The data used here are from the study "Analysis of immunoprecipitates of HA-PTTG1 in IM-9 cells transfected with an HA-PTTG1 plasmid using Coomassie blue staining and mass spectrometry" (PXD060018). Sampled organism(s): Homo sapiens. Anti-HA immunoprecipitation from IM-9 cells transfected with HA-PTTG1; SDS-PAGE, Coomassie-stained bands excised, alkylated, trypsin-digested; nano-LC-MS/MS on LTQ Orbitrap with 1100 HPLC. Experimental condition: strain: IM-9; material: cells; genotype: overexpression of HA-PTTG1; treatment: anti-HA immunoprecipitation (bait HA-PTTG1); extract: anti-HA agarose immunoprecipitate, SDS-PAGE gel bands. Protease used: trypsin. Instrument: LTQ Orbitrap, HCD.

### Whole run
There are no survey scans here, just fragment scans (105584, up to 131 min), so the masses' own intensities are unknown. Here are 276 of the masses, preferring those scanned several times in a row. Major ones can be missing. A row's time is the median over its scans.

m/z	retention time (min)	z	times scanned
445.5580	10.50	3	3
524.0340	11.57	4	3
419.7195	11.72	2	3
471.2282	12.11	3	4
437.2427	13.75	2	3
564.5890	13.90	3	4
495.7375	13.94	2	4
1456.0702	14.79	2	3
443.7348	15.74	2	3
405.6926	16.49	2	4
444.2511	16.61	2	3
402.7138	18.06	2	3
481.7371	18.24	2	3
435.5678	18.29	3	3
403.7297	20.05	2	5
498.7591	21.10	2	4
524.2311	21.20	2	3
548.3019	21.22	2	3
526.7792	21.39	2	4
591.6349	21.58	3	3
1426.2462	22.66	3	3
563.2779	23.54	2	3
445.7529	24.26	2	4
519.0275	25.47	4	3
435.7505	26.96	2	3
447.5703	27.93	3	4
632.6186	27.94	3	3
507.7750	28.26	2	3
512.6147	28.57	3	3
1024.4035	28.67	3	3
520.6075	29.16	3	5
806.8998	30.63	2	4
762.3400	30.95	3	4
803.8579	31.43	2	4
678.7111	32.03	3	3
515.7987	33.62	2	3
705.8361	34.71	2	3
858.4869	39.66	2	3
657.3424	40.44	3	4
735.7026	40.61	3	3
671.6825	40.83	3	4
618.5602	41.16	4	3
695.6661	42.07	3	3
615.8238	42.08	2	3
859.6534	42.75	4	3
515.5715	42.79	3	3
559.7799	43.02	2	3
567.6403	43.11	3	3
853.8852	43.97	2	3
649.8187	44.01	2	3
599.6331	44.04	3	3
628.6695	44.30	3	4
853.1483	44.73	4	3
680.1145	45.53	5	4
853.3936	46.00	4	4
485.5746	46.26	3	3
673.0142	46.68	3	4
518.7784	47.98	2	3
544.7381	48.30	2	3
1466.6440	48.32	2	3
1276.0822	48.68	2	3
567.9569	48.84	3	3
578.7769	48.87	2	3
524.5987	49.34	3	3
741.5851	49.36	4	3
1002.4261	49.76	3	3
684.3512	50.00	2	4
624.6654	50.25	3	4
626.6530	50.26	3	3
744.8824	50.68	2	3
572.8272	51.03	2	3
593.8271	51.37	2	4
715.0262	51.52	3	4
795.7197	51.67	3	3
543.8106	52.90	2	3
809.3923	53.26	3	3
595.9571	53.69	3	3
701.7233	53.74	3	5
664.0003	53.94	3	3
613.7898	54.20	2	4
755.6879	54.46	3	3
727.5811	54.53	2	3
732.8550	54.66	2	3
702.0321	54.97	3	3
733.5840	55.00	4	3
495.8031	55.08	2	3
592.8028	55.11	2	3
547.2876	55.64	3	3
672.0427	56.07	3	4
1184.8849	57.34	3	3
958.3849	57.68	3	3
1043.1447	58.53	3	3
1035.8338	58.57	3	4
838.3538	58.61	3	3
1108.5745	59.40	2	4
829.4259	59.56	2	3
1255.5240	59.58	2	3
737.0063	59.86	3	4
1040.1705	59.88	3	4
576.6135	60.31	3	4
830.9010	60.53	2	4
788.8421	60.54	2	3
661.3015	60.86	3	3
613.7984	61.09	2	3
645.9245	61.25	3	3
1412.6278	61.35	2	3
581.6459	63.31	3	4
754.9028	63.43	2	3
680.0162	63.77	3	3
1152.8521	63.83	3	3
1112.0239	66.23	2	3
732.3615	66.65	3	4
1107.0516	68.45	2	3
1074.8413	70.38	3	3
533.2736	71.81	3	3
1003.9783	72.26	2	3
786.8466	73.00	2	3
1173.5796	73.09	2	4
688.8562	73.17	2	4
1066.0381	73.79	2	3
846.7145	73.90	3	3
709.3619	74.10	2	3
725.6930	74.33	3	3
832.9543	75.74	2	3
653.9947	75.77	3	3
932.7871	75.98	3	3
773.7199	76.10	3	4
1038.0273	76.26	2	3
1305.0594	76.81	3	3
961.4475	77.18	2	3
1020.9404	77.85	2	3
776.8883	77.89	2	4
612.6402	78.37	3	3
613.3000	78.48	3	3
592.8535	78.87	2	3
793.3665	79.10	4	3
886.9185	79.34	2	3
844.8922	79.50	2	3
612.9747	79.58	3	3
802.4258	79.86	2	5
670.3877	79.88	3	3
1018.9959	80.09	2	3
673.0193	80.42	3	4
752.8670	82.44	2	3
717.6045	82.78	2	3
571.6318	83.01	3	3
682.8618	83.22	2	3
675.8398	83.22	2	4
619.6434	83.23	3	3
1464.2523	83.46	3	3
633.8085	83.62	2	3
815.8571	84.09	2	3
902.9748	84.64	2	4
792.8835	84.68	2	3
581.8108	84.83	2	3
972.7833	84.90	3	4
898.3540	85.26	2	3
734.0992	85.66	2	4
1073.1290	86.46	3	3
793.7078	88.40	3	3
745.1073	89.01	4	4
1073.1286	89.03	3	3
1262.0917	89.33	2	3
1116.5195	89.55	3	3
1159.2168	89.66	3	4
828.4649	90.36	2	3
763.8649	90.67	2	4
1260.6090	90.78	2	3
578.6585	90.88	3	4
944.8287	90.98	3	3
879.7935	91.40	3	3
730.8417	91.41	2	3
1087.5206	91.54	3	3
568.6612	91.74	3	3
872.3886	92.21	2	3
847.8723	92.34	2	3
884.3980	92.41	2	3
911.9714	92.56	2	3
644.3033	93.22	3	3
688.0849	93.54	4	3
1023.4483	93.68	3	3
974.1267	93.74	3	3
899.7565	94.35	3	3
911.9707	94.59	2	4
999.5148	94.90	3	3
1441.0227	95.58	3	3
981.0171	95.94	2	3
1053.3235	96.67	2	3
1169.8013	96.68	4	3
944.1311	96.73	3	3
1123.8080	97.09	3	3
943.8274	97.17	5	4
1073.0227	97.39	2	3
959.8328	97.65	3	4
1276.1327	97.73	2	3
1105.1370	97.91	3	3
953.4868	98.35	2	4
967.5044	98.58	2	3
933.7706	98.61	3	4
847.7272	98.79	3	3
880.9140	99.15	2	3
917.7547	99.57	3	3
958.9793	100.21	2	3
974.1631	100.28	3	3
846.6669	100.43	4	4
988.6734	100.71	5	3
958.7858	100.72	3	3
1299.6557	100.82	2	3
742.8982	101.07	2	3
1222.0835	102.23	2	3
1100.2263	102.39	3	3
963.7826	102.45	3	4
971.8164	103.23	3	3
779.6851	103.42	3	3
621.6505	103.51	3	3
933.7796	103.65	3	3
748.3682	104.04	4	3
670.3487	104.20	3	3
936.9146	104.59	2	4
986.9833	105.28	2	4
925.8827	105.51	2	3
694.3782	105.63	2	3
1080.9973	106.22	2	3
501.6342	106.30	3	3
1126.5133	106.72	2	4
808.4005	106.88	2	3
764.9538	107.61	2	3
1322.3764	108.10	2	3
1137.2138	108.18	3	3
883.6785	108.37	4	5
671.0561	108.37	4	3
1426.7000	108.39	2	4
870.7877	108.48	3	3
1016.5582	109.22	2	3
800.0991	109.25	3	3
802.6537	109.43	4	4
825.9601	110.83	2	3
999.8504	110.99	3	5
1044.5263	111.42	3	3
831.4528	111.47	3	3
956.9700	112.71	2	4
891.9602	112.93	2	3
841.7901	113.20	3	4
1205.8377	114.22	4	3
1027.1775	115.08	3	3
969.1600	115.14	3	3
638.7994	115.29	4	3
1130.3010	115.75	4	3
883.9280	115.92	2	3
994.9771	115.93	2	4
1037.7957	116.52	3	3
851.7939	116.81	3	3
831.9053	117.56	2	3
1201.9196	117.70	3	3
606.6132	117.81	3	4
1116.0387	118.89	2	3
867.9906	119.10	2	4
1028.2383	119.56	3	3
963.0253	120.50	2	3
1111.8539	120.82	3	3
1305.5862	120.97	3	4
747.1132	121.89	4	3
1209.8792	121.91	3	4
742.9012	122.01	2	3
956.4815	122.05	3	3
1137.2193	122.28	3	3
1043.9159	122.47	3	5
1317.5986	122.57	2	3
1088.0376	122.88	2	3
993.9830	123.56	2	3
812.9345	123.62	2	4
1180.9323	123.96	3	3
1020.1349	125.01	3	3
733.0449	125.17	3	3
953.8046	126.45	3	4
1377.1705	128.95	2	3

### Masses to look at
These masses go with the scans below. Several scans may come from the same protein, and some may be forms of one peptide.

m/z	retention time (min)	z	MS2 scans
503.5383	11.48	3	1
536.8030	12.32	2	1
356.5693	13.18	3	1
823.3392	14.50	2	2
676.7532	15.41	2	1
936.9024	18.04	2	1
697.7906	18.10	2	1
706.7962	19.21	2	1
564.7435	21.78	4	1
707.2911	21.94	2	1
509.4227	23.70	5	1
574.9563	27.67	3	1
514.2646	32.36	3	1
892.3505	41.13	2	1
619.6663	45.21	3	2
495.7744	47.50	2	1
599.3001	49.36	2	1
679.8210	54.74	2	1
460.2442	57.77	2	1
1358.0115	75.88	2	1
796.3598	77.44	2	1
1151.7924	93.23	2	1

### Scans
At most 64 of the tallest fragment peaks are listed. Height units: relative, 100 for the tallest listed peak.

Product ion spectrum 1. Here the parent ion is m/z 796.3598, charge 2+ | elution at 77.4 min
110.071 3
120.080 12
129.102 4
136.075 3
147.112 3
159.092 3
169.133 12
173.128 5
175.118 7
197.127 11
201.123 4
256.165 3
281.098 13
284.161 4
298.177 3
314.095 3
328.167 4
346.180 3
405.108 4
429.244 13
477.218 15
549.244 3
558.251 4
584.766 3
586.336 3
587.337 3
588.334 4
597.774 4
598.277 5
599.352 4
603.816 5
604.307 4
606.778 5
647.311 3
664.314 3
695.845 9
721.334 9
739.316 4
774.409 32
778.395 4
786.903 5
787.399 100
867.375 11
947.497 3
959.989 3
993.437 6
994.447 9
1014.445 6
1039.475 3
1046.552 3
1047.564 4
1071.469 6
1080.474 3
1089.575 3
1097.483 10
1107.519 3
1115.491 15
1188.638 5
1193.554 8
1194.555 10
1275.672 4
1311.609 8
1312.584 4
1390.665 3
Assigned peaks:
281.098 → y2 +MM
477.218 → y4 +PV
739.316 → b7
867.375 → b8 +Q
1014.445 → b9 +F
1115.491 → b10 +T
558.251 → b10(2+)
606.778 → b11(2+) +P
1311.609 → b12 +V
1097.483 → b10-18
549.244 → b10-18(2+)
597.774 → b11-18(2+)
298.177 → internal TPV
328.167 → internal PVM
110.071 → imm. H
120.080 → imm. F
598.277 → b11-18(2+) M+1
What it could be:
- SGHPSC(+57.02)LQFTPVMM: moderate, 80%
Source protein: Zinc finger protein ubi-d4 (DPF2, Q92785), if the peptide is right

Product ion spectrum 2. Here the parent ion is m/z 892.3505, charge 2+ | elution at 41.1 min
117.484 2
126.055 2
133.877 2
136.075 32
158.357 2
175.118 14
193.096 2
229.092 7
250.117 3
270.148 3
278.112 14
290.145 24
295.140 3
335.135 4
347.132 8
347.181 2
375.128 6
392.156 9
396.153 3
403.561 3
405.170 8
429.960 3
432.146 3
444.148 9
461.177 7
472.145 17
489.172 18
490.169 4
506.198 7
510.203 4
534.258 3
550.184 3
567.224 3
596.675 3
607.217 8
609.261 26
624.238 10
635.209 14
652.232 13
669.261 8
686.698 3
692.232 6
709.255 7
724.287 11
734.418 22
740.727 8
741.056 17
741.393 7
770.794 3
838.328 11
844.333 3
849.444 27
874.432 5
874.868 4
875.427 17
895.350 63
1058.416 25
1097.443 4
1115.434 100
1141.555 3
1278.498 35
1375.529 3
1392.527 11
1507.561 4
Assigned peaks:
175.118 → y1 +R
290.145 → y2 +D
405.170 → y3 +D
609.261 → y5 +GF
724.287 → y6 +D
838.328 → y7 +N
895.350 → y8 +G
1058.416 → y9 +Y
1115.434 → y10 +G
1278.498 → y11 +Y
1392.527 → y12 +N
278.112 → b3 +GGY
392.156 → b4 +N
506.198 → b5 +N
669.261 → b6 +Y
375.128 → b4-17
489.172 → b5-17
652.232 → b6-17
709.255 → b7-17
250.117 → a3
229.092 → internal NN
335.135 → internal GYN
136.075 → imm. Y
What it could be:
- GGYNNYGYGNDGFDDR: very strong, 99%
Source protein: Heterogeneous nuclear ribonucleoprotein H3 (HNRNPH3, P31942)

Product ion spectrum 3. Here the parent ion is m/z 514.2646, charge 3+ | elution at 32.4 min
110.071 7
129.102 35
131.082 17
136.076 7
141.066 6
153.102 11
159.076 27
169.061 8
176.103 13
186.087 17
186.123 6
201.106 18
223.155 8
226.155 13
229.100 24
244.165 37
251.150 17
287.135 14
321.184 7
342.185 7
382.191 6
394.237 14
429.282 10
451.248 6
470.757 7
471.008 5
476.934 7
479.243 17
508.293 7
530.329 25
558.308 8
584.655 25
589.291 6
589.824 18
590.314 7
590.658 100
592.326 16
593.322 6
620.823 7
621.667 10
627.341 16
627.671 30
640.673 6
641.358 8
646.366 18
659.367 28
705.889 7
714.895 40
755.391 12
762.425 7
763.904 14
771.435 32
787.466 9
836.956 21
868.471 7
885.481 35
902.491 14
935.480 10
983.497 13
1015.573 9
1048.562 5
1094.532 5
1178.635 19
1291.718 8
Assigned peaks:
983.497 → y9
620.823 → y11(2+) +TR
558.308 → b5
885.481 → b8 +IVD
110.071 → imm. H
What it could be:
- KDGTRIVDHADGTR: weak, 60%
Source protein: Sperm-associated antigen 17 (SPAG17, Q6Q759), if the peptide is right
Probable second peptide in the scan: TGQPMIHIYLDKETGKPK (4+), giving b2 159.076, y2 244.165, b3 287.135, y4 429.282, y5 530.329, y7 787.466, y8 902.491, y9 1015.573, y10 1178.635, y11 1291.718

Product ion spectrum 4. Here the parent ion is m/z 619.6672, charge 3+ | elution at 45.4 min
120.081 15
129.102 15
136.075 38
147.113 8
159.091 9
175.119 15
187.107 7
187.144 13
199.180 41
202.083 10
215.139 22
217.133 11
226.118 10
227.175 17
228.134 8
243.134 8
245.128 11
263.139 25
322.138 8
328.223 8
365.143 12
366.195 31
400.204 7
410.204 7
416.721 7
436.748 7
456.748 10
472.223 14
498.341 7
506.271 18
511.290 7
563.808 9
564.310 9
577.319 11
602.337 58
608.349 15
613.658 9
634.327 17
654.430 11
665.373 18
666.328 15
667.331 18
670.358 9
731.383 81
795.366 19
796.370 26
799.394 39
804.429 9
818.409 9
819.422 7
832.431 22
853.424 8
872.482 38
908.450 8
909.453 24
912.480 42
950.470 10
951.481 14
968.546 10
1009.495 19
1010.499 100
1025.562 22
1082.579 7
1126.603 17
Assigned peaks:
175.119 → y1 +R
506.271 → y4 +PYA
634.327 → y6 +GA
731.383 → y7 +P
366.195 → y7(2+)
832.431 → y8 +T
416.721 → y8(2+)
670.358 → b6
799.394 → b7 +E
400.204 → b7(2+)
912.480 → b8 +L
456.748 → b8(2+)
1025.562 → b9 +L
1126.603 → b10 +T
563.808 → b10(2+)
245.128 → y4-17(2+)
613.658 → p-18(3+)
226.118 → internal PGA
328.223 → internal LLT
136.075 → imm. Y
564.310 → b10(2+) M+1
What it could be:
- RPVTSEELLTPGAPYAR: very strong, 99%
Source protein: DEP domain-containing mTOR-interacting protein (DEPTOR, Q8TB45)

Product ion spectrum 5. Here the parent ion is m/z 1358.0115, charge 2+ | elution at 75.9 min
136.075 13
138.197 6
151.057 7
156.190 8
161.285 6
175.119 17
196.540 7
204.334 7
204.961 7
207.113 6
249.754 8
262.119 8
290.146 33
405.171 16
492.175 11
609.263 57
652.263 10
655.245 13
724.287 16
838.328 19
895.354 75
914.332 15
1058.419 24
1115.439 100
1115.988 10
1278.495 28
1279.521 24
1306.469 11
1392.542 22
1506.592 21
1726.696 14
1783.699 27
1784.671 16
Relative to scan 2, this peptide measures about 931.32 Da heavier. The peaks in common include scan 2's y5, y6, y7, y8, y9, y10, y11 and y12.
Assigned peaks:
175.119 → y1 +R
290.146 → y2 +D
405.171 → y3 +D
609.263 → y5 +GF
724.287 → y6 +D
838.328 → y7 +N
895.354 → y8 +G
1058.419 → y9 +Y
1115.439 → y10 +G
1278.495 → y11 +Y
1392.542 → y12 +N
1506.592 → y13 +N
1726.696 → y15 +GY
1783.699 → y16 +G
914.332 → b9-18
1306.469 → b13-17
262.119 → internal GGF
136.075 → imm. Y
What it could be:
- GGYGGFDDYGGYNNYGYGNDGFDDR: very strong, 99%
Source protein: Heterogeneous nuclear ribonucleoprotein H3 (HNRNPH3, P31942)

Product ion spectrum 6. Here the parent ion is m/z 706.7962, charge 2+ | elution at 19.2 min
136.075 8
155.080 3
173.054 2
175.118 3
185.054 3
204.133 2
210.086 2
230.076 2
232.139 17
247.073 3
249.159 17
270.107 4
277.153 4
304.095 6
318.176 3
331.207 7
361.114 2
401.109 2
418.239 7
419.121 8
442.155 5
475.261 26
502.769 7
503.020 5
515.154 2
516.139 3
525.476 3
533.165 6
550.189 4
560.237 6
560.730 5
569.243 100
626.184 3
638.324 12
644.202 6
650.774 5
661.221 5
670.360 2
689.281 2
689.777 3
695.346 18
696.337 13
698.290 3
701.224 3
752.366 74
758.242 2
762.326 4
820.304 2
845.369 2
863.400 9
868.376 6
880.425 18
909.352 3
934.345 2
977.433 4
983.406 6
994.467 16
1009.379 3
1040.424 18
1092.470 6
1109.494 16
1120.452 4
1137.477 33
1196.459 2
Assigned peaks:
175.118 → y1 +R
232.139 → y2 +G
331.207 → y3 +V
418.239 → y4 +S
475.261 → y5 +G
638.324 → y6 +Y
695.346 → y7 +G
752.366 → y8 +G
880.425 → y9 +Q
994.467 → y10 +N
1109.494 → y11 +D
173.054 → b2 +DG
304.095 → b3 +M
419.121 → b4 +D
533.165 → b5 +N
661.221 → b6 +Q
863.400 → y9-17
977.433 → y10-17
1092.470 → y11-17
401.109 → b4-18
515.154 → b5-18
516.139 → b5-17
644.202 → b6-17
701.224 → b7-17
758.242 → b8-17
230.076 → internal DN
247.073 → internal MD
361.114 → internal MDN
136.075 → imm. Y
What it could be:
- DGMDNQGGYGSVGR: very strong, 99%
Source protein: Heterogeneous nuclear ribonucleoprotein H3 (HNRNPH3, P31942)

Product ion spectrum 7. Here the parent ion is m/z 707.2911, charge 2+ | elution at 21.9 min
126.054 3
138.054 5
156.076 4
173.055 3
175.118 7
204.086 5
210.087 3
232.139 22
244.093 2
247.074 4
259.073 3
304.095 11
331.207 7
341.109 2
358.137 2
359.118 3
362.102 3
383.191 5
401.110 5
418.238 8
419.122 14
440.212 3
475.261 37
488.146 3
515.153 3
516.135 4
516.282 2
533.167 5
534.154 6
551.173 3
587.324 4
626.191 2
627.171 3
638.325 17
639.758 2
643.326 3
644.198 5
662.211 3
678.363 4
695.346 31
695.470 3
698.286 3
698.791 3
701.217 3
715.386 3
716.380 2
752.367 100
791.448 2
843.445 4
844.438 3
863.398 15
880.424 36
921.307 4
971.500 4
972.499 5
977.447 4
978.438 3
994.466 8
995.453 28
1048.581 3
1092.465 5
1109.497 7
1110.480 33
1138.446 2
Compared with scan 6, this peptide measures about 0.99 Da heavier. Recurring here: that scan's y2, y3, y4, y5, y6, y7, y8 and y9. Moved by the same mass: scan 6's b5 to 534.154, b6 to 662.211, y10 to 995.453, y11 to 1110.480.
Assigned peaks:
175.118 → y1 +R
232.139 → y2 +G
331.207 → y3 +V
418.238 → y4 +S
475.261 → y5 +G
638.325 → y6 +Y
695.346 → y7 +G
752.367 → y8 +G
880.424 → y9 +Q
995.453 → y10 +N(+0.98)
1110.480 → y11 +D
173.055 → b2 +DG
304.095 → b3 +M
419.122 → b4 +D
534.154 → b5 +N(+0.98)
662.211 → b6 +Q
863.398 → y9-17
977.447 → y10-18
1092.465 → y11-18
401.110 → b4-18
516.135 → b5-18
644.198 → b6-18
701.217 → b7-18
921.307 → b9-18
698.286 → p-18(2+)
244.093 → internal N(+0.98)Q
247.074 → internal MD
358.137 → internal N(+0.98)QGG
359.118 → internal DN(+0.98)Q
362.102 → internal MDN(+0.98)
698.791 → p-18(2+) M+1
What it could be:
- DGMDN(+0.98)QGGYGSVGR: strong, 95%
Source protein: Heterogeneous nuclear ribonucleoprotein H3 (HNRNPH3, P31942)

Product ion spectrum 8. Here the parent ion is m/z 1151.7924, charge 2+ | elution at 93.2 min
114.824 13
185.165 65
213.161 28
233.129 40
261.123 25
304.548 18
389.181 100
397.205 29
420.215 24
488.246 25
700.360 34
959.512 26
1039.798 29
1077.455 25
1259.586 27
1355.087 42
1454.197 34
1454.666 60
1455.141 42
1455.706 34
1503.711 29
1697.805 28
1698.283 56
Assigned peaks: none
What it could be: unidentified

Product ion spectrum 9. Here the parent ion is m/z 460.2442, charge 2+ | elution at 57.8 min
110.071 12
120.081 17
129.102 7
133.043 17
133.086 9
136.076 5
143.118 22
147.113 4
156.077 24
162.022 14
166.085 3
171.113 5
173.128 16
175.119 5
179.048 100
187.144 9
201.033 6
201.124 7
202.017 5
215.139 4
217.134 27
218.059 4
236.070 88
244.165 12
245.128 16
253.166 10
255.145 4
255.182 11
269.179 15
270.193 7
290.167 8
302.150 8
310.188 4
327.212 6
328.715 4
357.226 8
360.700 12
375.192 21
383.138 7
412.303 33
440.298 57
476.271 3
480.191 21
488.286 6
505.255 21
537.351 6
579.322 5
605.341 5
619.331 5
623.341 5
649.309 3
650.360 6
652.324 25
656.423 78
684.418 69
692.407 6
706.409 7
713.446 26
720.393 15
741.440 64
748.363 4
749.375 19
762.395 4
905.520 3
Assigned peaks:
179.048 → y1 +C(+57.02)
236.070 → y2 +G
383.138 → y3 +F
480.191 → y4 +P
270.193 → b2 +LR
327.212 → b3 +G
440.298 → b4 +L
537.351 → b5 +P
269.179 → b5(2+)
684.418 → b6 +F
741.440 → b7 +G
218.059 → y2-18
253.166 → b2-17
310.188 → b3-17
412.303 → a4
656.423 → a6
713.446 → a7
143.118 → internal GL-28
171.113 → internal GL
217.134 → internal PF-28
245.128 → internal PF
302.150 → internal PFG
120.081 → imm. F
133.043 → imm. C(cam)
What it could be:
- LRGLPFGC(+57.02): very strong, 99%
Source protein: Heterogeneous nuclear ribonucleoprotein H3 (HNRNPH3, P31942) (or a close relative)

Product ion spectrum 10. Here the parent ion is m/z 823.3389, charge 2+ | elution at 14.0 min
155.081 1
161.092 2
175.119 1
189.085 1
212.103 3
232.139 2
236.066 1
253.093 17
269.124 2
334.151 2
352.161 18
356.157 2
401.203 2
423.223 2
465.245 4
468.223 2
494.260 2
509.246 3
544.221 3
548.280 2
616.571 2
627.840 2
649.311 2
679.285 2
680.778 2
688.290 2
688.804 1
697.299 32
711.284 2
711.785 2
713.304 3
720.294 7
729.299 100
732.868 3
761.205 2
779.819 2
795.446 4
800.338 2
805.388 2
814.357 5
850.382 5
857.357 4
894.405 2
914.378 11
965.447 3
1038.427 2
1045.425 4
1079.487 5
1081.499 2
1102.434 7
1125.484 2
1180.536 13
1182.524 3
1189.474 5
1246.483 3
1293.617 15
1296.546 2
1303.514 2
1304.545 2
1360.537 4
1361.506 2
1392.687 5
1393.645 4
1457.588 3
Assigned peaks:
175.119 → y1 +R
232.139 → y2 +G
509.246 → y5 +GGY
713.304 → y7 +GM(+15.99)
800.338 → y8 +S
857.357 → y9 +G
914.378 → y10 +G
1045.425 → y11 +M
1102.434 → y12 +G
1189.474 → y13 +S
1246.483 → y14 +G
1303.514 → y15 +G
1360.537 → y16 +G
680.778 → y16(2+)
1457.588 → y17 +P
729.299 → y17(2+)
779.819 → y18(2+) +T
189.085 → b2 +ST
850.382 → y10-64
1296.546 → y16-64
697.299 → y17-64(2+)
720.294 → y17-18(2+)
161.092 → a2
155.081 → internal PG
212.103 → internal PGG
269.124 → internal PGGG
356.157 → internal PGGGS
What it could be:
- STPGGGSGMGGSGM(+15.99)GGYGR: very strong, 99%
Source protein: Heterogeneous nuclear ribonucleoprotein H3 (HNRNPH3, P31942)

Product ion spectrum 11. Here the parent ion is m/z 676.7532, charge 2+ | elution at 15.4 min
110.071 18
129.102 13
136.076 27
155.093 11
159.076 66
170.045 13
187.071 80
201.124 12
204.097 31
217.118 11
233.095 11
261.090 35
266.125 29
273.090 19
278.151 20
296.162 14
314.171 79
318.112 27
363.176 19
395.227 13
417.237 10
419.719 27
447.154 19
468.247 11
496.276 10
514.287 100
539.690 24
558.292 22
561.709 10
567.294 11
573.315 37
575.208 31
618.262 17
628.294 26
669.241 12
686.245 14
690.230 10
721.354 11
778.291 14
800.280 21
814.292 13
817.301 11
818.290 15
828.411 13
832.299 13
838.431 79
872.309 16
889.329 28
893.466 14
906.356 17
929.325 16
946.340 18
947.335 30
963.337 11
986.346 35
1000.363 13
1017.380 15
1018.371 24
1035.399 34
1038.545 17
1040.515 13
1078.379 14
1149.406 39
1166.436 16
Assigned peaks:
204.097 → y2 +NA
618.262 → y5 +HNY
778.291 → y6 +C(+57.02)
906.356 → y7 +Q
1035.399 → y8 +E
1166.436 → y9 +M
187.071 → b2 +DA
318.112 → b3 +M
447.154 → b4 +E
575.208 → b5 +Q
872.309 → b7 +C(+57.02)H
986.346 → b8 +N
1149.406 → b9 +Y
889.329 → y7-17
1017.380 → y8-18
1018.371 → y8-17
159.076 → a2
110.071 → imm. H
136.076 → imm. Y
What it could be:
- DAMEQC(+57.02)HNYNA: very strong, 99%
Source protein: Zinc finger protein ubi-d4 (DPF2, Q92785)

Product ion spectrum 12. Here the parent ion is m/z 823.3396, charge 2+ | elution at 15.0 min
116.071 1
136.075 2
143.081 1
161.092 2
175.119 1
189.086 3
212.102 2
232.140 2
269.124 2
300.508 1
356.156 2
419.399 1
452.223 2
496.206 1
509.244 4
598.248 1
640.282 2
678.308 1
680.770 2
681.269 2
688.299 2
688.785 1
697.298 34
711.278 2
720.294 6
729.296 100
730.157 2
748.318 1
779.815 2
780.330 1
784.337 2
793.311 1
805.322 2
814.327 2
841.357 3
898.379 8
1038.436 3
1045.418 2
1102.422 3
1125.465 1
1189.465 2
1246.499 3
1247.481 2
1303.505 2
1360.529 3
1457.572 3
Same precursor as scan 10. A modification may sit on another residue here, which would move the fragments between the two sites. Recurring here: that scan's y13, y14, y15, y16, y16(2+), y17, y17(2+) and y18(2+).
Assigned peaks:
175.119 → y1 +R
232.140 → y2 +G
452.223 → y4 +GY
509.244 → y5 +G
640.282 → y6 +M
697.298 → y7 +G
784.337 → y8 +S
841.357 → y9 +G
898.379 → y10 +G
1045.418 → y11 +M(+15.99)
1102.422 → y12 +G
1189.465 → y13 +S
1246.499 → y14 +G
1303.505 → y15 +G
1360.529 → y16 +G
680.770 → y16(2+)
1457.572 → y17 +P
729.296 → y17(2+)
779.815 → y18(2+) +T
189.086 → b2 +ST
805.322 → b10
1038.436 → y12-64
1125.465 → y13-64
720.294 → y17-18(2+)
161.092 → a2
814.327 → p-18(2+)
212.102 → internal PGG
269.124 → internal PGGG
356.156 → internal PGGGS
136.075 → imm. Y
681.269 → y16(2+) M+1
What it could be:
- STPGGGSGM(+15.99)GGSGMGGYGR: very strong, 99%
Source protein: Heterogeneous nuclear ribonucleoprotein H3 (HNRNPH3, P31942)

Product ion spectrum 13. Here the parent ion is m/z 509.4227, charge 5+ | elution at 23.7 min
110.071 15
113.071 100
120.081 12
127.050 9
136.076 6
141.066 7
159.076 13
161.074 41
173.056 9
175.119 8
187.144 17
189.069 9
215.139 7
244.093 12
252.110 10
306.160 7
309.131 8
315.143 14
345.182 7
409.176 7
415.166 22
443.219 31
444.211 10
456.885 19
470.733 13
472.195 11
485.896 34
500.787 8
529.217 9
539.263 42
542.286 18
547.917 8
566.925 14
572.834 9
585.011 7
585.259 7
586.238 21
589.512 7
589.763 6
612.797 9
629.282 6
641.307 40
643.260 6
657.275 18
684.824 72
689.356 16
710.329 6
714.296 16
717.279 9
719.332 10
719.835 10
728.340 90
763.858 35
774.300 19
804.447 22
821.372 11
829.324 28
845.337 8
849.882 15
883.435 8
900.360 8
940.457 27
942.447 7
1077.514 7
Assigned peaks:
175.119 → y1 +R
306.160 → y2 +M
443.219 → y3 +H
542.286 → y4 +V
689.356 → y5 +F
345.182 → y5(2+)
883.435 → y7 +GH
940.457 → y8 +G
470.733 → y8(2+)
1077.514 → y9 +H
539.263 → y9(2+)
612.797 → y10(2+) +F
641.307 → y11(2+) +G
684.824 → y12(2+) +S
456.885 → y12(3+)
728.340 → y13(2+) +S
485.896 → y13(3+)
763.858 → y14(2+) +A
821.372 → y15(2+) +D
547.917 → y15(3+)
849.882 → y16(2+) +G
566.925 → y16(3+)
189.069 → b2 +GM
717.279 → b8
774.300 → b9 +G
845.337 → b10 +A
719.332 → y13-18(2+)
161.074 → a2
141.066 → internal AS-18
159.076 → internal AS
173.056 → internal GD
244.093 → internal AGD
252.110 → internal GGH
309.131 → internal GGHG
110.071 → imm. H
120.081 → imm. F
136.076 → imm. Y
719.835 → y13-18(2+) M+1
What it could be:
- GMGGHGYGGAGDASSGFHGGHFVHMR: very strong, 99%
Source protein: Heterogeneous nuclear ribonucleoprotein H3 (HNRNPH3, P31942)

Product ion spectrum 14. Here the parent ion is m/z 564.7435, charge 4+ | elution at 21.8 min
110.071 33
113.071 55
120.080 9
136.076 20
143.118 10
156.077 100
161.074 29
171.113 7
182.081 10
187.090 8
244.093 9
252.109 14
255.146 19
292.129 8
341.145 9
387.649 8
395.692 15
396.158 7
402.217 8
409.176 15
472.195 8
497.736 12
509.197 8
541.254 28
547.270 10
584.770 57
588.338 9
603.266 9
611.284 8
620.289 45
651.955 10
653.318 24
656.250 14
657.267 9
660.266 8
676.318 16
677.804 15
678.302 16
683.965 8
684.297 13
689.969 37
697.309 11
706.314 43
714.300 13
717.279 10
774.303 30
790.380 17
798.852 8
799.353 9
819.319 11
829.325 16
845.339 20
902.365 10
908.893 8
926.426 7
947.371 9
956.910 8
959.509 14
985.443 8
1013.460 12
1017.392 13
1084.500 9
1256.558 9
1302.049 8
Against scan 13, this peptide measures about 287.13 Da lighter. Shared peaks include that scan's b8, b9 and b10. Moved by the same mass, divided by the ion's charge: scan 13's y5 to 402.217 (y3 here), y8 to 653.318 (y6 here), y9 to 790.380 (y7 here), y9(2+) to 395.692 (y7(2+) here), y11(2+) to 497.736 (y9(2+) here).
Assigned peaks:
156.077 → y1 +H
255.146 → y2 +V
402.217 → y3 +F
653.318 → y6 +GGH
790.380 → y7 +H
395.692 → y7(2+)
497.736 → y9(2+) +GF
541.254 → y10(2+) +S
584.770 → y11(2+) +S
620.289 → y12(2+) +A
677.804 → y13(2+) +D
706.314 → y14(2+) +G
798.852 → y17(2+) +GGA
908.893 → y19(2+) +GY
651.955 → y20(3+) +H
689.969 → y22(3+) +GG
660.266 → b7
717.279 → b8 +G
774.303 → b9 +G
387.649 → b9(2+)
845.339 → b10 +A
902.365 → b11 +G
1017.392 → b12 +D
509.197 → b12(2+)
611.284 → y12-18(2+)
697.309 → y14-18(2+)
161.074 → a2
244.093 → internal AGD
252.109 → internal GGH
292.129 → internal SGF
110.071 → imm. H
120.080 → imm. F
136.076 → imm. Y
678.302 → y13(2+) M+1
799.353 → y17(2+) M+1
What it could be:
- GMGGHGYGGAGDASSGFHGGHFVH: very strong, 99%
Source protein: Heterogeneous nuclear ribonucleoprotein H3 (HNRNPH3, P31942)

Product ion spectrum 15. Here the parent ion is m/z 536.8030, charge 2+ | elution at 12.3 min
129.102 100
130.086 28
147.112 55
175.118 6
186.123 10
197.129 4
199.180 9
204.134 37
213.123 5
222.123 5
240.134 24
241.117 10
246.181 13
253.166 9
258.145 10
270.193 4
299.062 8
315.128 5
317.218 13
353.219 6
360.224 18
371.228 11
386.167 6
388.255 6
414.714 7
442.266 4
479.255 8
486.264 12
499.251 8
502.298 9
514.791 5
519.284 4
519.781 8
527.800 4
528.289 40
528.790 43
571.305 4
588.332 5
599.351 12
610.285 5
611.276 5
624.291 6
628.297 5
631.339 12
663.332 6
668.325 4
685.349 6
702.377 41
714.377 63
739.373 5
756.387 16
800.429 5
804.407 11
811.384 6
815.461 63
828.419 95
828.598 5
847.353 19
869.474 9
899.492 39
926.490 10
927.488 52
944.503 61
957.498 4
Assigned peaks:
147.112 → y1 +K
204.134 → y2 +G
317.218 → y3 +L
388.255 → y4 +A
502.298 → y5 +N
631.339 → y6 +E
702.377 → y7 +A
815.461 → y8 +I
944.503 → y9 +E
258.145 → b2 +KE
371.228 → b3 +I
442.266 → b4 +A
571.305 → b5 +E
685.349 → b6 +N
756.387 → b7 +A
869.474 → b8 +L
926.490 → b9 +G
129.102 → y1-18
130.086 → y1-17
186.123 → y2-18
240.134 → b2-18
241.117 → b2-17
353.219 → b3-18
668.325 → b6-17
527.800 → p-18(2+)
528.289 → p-17(2+)
315.128 → internal AEN
386.167 → internal AENA
528.790 → p-17(2+) M+1
What it could be:
- KEIAENALGK: very strong, 99%
Source protein: Heterogeneous nuclear ribonucleoprotein H3 (HNRNPH3, P31942)

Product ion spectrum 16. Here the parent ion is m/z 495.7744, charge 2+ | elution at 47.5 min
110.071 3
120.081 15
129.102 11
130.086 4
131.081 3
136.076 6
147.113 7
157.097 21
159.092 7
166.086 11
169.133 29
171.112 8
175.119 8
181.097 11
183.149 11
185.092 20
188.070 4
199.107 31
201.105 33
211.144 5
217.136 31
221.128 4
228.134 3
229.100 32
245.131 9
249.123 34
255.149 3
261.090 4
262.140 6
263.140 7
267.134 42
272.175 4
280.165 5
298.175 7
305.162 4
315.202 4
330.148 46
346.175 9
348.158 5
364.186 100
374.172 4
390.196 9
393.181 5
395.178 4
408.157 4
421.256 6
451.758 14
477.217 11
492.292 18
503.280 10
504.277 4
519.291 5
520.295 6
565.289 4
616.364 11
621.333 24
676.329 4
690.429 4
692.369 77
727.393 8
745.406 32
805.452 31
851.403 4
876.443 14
Assigned peaks:
147.113 → y1 +K
390.196 → y3 +NE
503.280 → y4 +L
616.364 → y5 +L
745.406 → y6 +E
876.443 → y7 +M
245.131 → b2 +LM
374.172 → b3 +E
129.102 → y1-18
130.086 → y1-17
727.393 → y6-18
217.136 → a2
346.175 → a3
What it could be:
- LMELLNEK isolated at M+1: strong, 95%
Source protein: DEP domain-containing mTOR-interacting protein (DEPTOR, Q8TB45)

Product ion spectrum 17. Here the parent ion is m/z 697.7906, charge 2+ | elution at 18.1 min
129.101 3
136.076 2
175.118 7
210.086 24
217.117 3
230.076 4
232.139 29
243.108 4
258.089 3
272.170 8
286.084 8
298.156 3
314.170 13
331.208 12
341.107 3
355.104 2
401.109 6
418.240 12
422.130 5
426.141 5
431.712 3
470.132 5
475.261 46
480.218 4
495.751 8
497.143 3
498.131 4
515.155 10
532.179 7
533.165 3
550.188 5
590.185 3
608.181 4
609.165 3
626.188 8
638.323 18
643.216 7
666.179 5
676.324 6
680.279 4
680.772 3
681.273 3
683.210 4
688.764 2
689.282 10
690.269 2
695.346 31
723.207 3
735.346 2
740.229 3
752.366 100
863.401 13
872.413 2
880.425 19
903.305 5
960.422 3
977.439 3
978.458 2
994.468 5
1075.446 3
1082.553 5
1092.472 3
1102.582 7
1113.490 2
Compared with scan 6, the neutral mass is about 18.01 Da lighter. The peaks in common include that scan's y3, y4, y5, y6, y7, y8, y9 and y10. Shifted by that mass: that scan's b3 to 286.084, b4 to 401.109, b5 to 515.155, b6 to 643.216.
Assigned peaks:
175.118 → y1 +R
232.139 → y2 +G
331.208 → y3 +V
418.240 → y4 +S
475.261 → y5 +G
638.323 → y6 +Y
695.346 → y7 +G
752.366 → y8 +G
880.425 → y9 +Q
994.468 → y10 +N
286.084 → b3 +D(-18.01)GM
401.109 → b4 +D
515.155 → b5 +N
643.216 → b6 +Q
735.346 → y8-17
863.401 → y9-17
431.712 → y9-18(2+)
977.439 → y10-17
1092.472 → y11-17
497.143 → b5-18
498.131 → b5-17
626.188 → b6-17
683.210 → b7-17
740.229 → b8-17
258.089 → a3
689.282 → p-17(2+)
230.076 → internal DN
243.108 → internal NQ
136.076 → imm. Y
What it could be:
- D(-18.01)GMDNQGGYGSVGR: strong, 85%
Source protein: Heterogeneous nuclear ribonucleoprotein H3 (HNRNPH3, P31942)

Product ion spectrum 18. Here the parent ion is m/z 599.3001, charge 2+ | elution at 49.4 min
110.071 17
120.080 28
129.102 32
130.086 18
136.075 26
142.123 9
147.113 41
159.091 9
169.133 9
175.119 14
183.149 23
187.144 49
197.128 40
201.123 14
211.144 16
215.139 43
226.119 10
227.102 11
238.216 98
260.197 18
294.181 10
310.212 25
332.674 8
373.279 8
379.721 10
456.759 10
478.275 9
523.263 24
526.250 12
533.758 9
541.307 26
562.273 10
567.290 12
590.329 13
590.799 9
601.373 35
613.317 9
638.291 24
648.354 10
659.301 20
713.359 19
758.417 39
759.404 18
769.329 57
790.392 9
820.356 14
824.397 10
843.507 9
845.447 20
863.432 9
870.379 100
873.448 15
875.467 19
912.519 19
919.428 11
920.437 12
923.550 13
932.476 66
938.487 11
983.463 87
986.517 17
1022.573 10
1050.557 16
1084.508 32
Assigned peaks:
175.119 → y1 +R
523.263 → y4 +YQG
638.291 → y5 +D
769.329 → y6 +M
870.379 → y7 +T
983.463 → y8 +L
1084.508 → y9 +T
215.139 → b2 +IT
533.758 → y9-18(2+)
197.128 → b2-18
310.212 → b3-18
187.144 → a2
136.075 → imm. Y
What it could be:
- ITLTMDYQGR: very strong, 99%
Source protein: Heterogeneous nuclear ribonucleoprotein H3 (HNRNPH3, P31942)

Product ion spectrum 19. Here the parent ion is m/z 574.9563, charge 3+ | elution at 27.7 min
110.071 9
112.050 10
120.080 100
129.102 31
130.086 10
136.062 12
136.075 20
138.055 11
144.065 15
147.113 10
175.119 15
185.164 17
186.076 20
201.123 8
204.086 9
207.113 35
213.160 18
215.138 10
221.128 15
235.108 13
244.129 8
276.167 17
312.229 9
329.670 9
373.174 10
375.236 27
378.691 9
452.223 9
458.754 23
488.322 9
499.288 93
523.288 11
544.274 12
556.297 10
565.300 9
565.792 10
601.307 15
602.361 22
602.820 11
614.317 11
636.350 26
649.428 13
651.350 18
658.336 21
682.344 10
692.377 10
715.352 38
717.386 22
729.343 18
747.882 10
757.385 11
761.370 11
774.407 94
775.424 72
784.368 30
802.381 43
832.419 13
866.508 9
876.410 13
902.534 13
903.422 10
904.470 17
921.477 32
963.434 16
Assigned peaks:
175.119 → y1 +R
276.167 → y2 +T
375.236 → y3 +V
488.322 → y4 +L
602.361 → y5 +N
717.386 → y6 +D
774.407 → y7 +G
921.477 → y8 +F
544.274 → b6
601.307 → b7 +G
658.336 → b8 +G
329.670 → b8(2+)
715.352 → b9 +G
802.381 → b10 +S
757.385 → y7-17
904.470 → y8-17
784.368 → b10-18
185.164 → internal LV-28
201.123 → internal VT
207.113 → internal SF-28
213.160 → internal LV
235.108 → internal SF
244.129 → internal SVG
120.080 → imm. F
What it could be:
- RSVGGSGGGSFGDNLVTR: very strong, 99%
Source protein: Prelamin-A/C (LMNA, P02545)

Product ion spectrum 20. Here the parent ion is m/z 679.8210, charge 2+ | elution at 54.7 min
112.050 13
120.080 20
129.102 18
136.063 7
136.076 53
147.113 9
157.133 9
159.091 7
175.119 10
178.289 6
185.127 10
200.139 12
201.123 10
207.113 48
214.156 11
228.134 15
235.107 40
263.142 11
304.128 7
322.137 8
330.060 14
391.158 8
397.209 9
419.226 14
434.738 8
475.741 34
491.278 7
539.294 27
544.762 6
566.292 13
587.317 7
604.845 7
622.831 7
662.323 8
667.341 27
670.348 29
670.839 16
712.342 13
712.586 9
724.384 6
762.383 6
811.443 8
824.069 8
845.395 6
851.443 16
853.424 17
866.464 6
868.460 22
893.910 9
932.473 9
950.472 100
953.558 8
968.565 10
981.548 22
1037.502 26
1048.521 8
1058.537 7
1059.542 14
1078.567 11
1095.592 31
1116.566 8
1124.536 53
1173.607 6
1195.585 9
Assigned peaks:
147.113 → y1 +K
419.226 → y5
566.292 → y6 +F
667.341 → y7 +T
853.424 → y8 +W
950.472 → y9 +P
475.741 → y9(2+)
1037.502 → y10 +S
1124.536 → y11 +S
1195.585 → y12 +A
235.107 → b2 +YA
322.137 → b3 +S
129.102 → y1-18
304.128 → b3-18
391.158 → b4-18
207.113 → a2
120.080 → imm. F
136.076 → imm. Y
159.091 → imm. W
What it could be:
- YASSPWTFGGGTK: very strong, 99%

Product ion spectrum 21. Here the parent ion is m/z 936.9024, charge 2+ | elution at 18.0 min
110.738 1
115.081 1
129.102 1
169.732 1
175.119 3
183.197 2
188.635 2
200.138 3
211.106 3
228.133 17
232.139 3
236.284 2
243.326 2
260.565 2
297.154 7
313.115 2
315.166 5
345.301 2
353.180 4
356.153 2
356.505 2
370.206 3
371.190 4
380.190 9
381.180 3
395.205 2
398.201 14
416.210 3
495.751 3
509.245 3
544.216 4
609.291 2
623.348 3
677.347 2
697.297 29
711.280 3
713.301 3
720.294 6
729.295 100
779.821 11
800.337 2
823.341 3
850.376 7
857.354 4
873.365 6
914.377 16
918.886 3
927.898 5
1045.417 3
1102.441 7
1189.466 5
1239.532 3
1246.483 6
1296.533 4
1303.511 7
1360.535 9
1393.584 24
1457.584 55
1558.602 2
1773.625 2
Against scan 12, this peptide measures about 227.13 Da heavier. Shared peaks include scan 12's y12, y13, y14, y15, y16, y17, y17(2+) and y18(2+). Shifted by that mass: scan 12's b2 to 416.210 (b4 here).
Assigned peaks:
175.119 → y1 +R
232.139 → y2 +G
395.205 → y3 +Y
509.245 → y5 +GG
713.301 → y7 +GM(+15.99)
800.337 → y8 +S
857.354 → y9 +G
914.377 → y10 +G
1045.417 → y11 +M
1102.441 → y12 +G
1189.466 → y13 +S
1246.483 → y14 +G
1303.511 → y15 +G
1360.535 → y16 +G
1457.584 → y17 +P
729.295 → y17(2+)
779.821 → y18(2+) +T
823.341 → y19(2+) +S
228.133 → b2 +LN
315.166 → b3 +S
416.210 → b4 +T
850.376 → y10-64
1296.533 → y16-64
1393.584 → y17-64
697.297 → y17-64(2+)
720.294 → y17-18(2+)
211.106 → b2-17
297.154 → b3-18
398.201 → b4-18
609.291 → b7-18
200.138 → a2
927.898 → p-18(2+)
356.153 → internal PGGGS
What it could be:
- LNSTPGGGSGMGGSGM(+15.99)GGYGR: very strong, 99%
Source protein: Heterogeneous nuclear ribonucleoprotein H3 (HNRNPH3, P31942)

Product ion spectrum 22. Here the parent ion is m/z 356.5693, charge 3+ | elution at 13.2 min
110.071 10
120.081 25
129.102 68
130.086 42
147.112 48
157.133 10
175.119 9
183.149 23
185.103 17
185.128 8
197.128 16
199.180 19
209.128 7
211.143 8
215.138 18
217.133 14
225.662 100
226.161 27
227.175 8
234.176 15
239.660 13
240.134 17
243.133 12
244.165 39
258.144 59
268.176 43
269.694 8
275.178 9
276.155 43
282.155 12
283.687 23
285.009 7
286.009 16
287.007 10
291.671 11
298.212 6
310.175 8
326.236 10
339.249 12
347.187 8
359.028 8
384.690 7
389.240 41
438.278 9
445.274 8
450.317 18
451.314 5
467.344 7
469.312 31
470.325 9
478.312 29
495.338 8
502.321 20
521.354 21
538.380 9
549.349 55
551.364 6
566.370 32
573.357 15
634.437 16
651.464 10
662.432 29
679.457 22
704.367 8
Assigned peaks: none
What it could be: unidentified

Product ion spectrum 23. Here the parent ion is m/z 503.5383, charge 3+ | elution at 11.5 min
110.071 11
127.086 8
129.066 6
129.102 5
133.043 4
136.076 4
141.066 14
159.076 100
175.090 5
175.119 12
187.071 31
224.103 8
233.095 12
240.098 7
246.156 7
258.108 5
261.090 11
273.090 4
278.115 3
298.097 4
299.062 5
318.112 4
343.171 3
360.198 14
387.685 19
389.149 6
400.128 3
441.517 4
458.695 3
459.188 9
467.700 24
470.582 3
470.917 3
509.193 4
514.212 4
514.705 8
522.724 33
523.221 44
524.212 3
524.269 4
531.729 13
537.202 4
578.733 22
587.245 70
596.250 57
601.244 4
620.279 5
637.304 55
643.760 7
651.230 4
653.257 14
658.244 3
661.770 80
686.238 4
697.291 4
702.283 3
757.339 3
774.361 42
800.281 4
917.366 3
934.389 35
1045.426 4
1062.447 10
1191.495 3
Against scan 11, this peptide measures about 156.10 Da heavier. Recurring here: that scan's b2 and b3. Shifted by that mass: scan 11's y2 to 360.198 (y3 here), y5 to 774.361 (y6 here), y6 to 934.389 (y7 here), y7 to 1062.447 (y8 here), y8 to 1191.495 (y9 here).
Assigned peaks:
175.119 → y1 +R
246.156 → y2 +A
360.198 → y3 +N
637.304 → y5 +NY
774.361 → y6 +H
387.685 → y6(2+)
934.389 → y7 +C(+57.02)
467.700 → y7(2+)
1062.447 → y8 +Q
531.729 → y8(2+)
1191.495 → y9 +E
596.250 → y9(2+)
661.770 → y10(2+) +M
441.517 → y10(3+)
697.291 → y11(2+) +A
187.071 → b2 +DA
318.112 → b3 +M
343.171 → y3-17
620.279 → y5-17
757.339 → y6-17
917.366 → y7-17
459.188 → y7-17(2+)
1045.426 → y8-17
523.221 → y8-17(2+)
587.245 → y9-18(2+)
653.257 → y10-17(2+)
159.076 → a2
233.095 → internal ME-28
240.098 → internal EQ-18
258.108 → internal EQ
261.090 → internal ME
278.115 → internal NY
298.097 → internal C(+57.02)H
389.149 → internal MEQ
110.071 → imm. H
133.043 → imm. C(cam)
136.076 → imm. Y
What it could be:
- DAMEQC(+57.02)HNYNAR: very strong, 99%
Source protein: Zinc finger protein ubi-d4 (DPF2, Q92785)

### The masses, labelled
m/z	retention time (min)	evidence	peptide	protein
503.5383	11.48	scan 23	DAMEQC(+57.02)HNYNAR	DPF2
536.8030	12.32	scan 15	KEIAENALGK	HNRNPH3
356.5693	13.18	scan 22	unlabelled	-
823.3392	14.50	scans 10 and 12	STPGGGSGM(+15.99)GGSGMGGYGR	HNRNPH3
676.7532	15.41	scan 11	DAMEQC(+57.02)HNYNA	DPF2
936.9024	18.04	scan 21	LNSTPGGGSGMGGSGM(+15.99)GGYGR	HNRNPH3
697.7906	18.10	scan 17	D(-18.01)GMDNQGGYGSVGR	HNRNPH3
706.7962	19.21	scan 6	DGMDNQGGYGSVGR	HNRNPH3
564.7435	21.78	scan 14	GMGGHGYGGAGDASSGFHGGHFVH	HNRNPH3
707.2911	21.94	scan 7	DGMDN(+0.98)QGGYGSVGR	HNRNPH3
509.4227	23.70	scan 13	GMGGHGYGGAGDASSGFHGGHFVHMR	HNRNPH3
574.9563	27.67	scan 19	RSVGGSGGGSFGDNLVTR	LMNA
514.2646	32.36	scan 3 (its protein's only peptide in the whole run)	KDGTRIVDHADGTR (uncertain)	SPAG17, if the peptide is right (rests on one peptide)
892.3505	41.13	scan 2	GGYNNYGYGNDGFDDR	HNRNPH3
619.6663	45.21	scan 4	RPVTSEELLTPGAPYAR	DEPTOR
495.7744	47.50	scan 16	LMELLNEK isolated at M+1	DEPTOR
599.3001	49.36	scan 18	ITLTMDYQGR	HNRNPH3
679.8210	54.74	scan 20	YASSPWTFGGGTK	-
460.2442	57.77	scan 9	LRGLPFGC(+57.02)	HNRNPH3 (or a close relative)
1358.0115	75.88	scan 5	GGYGGFDDYGGYNNYGYGNDGFDDR	HNRNPH3
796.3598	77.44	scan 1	SGHPSC(+57.02)LQFTPVMM (uncertain)	DPF2, if the peptide is right
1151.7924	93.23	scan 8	unlabelled	-

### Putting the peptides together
- Scans 2, 5, 6, 7, 9, 10, 12, 13, 14, 15, 17, 18 and 21: 10 peptides of Heterogeneous nuclear ribonucleoprotein H3 (HNRNPH3, P31942). These scans cover residues 20-27, 46-55, 67-76, 145-169, 175-200 and 267-301 of its 346 residues. 1 of the peptides could also come from a close relative.
- Scans 4 and 16: 2 peptides of DEP domain-containing mTOR-interacting protein (DEPTOR, Q8TB45). These scans cover residues 227-234 and 312-328 of its 409 residues.
- Scans 11 and 23: 2 peptides of Zinc finger protein ubi-d4 (DPF2, Q92785). These scans cover residues 19-30 of its 391 residues. Scan 1 may belong here too.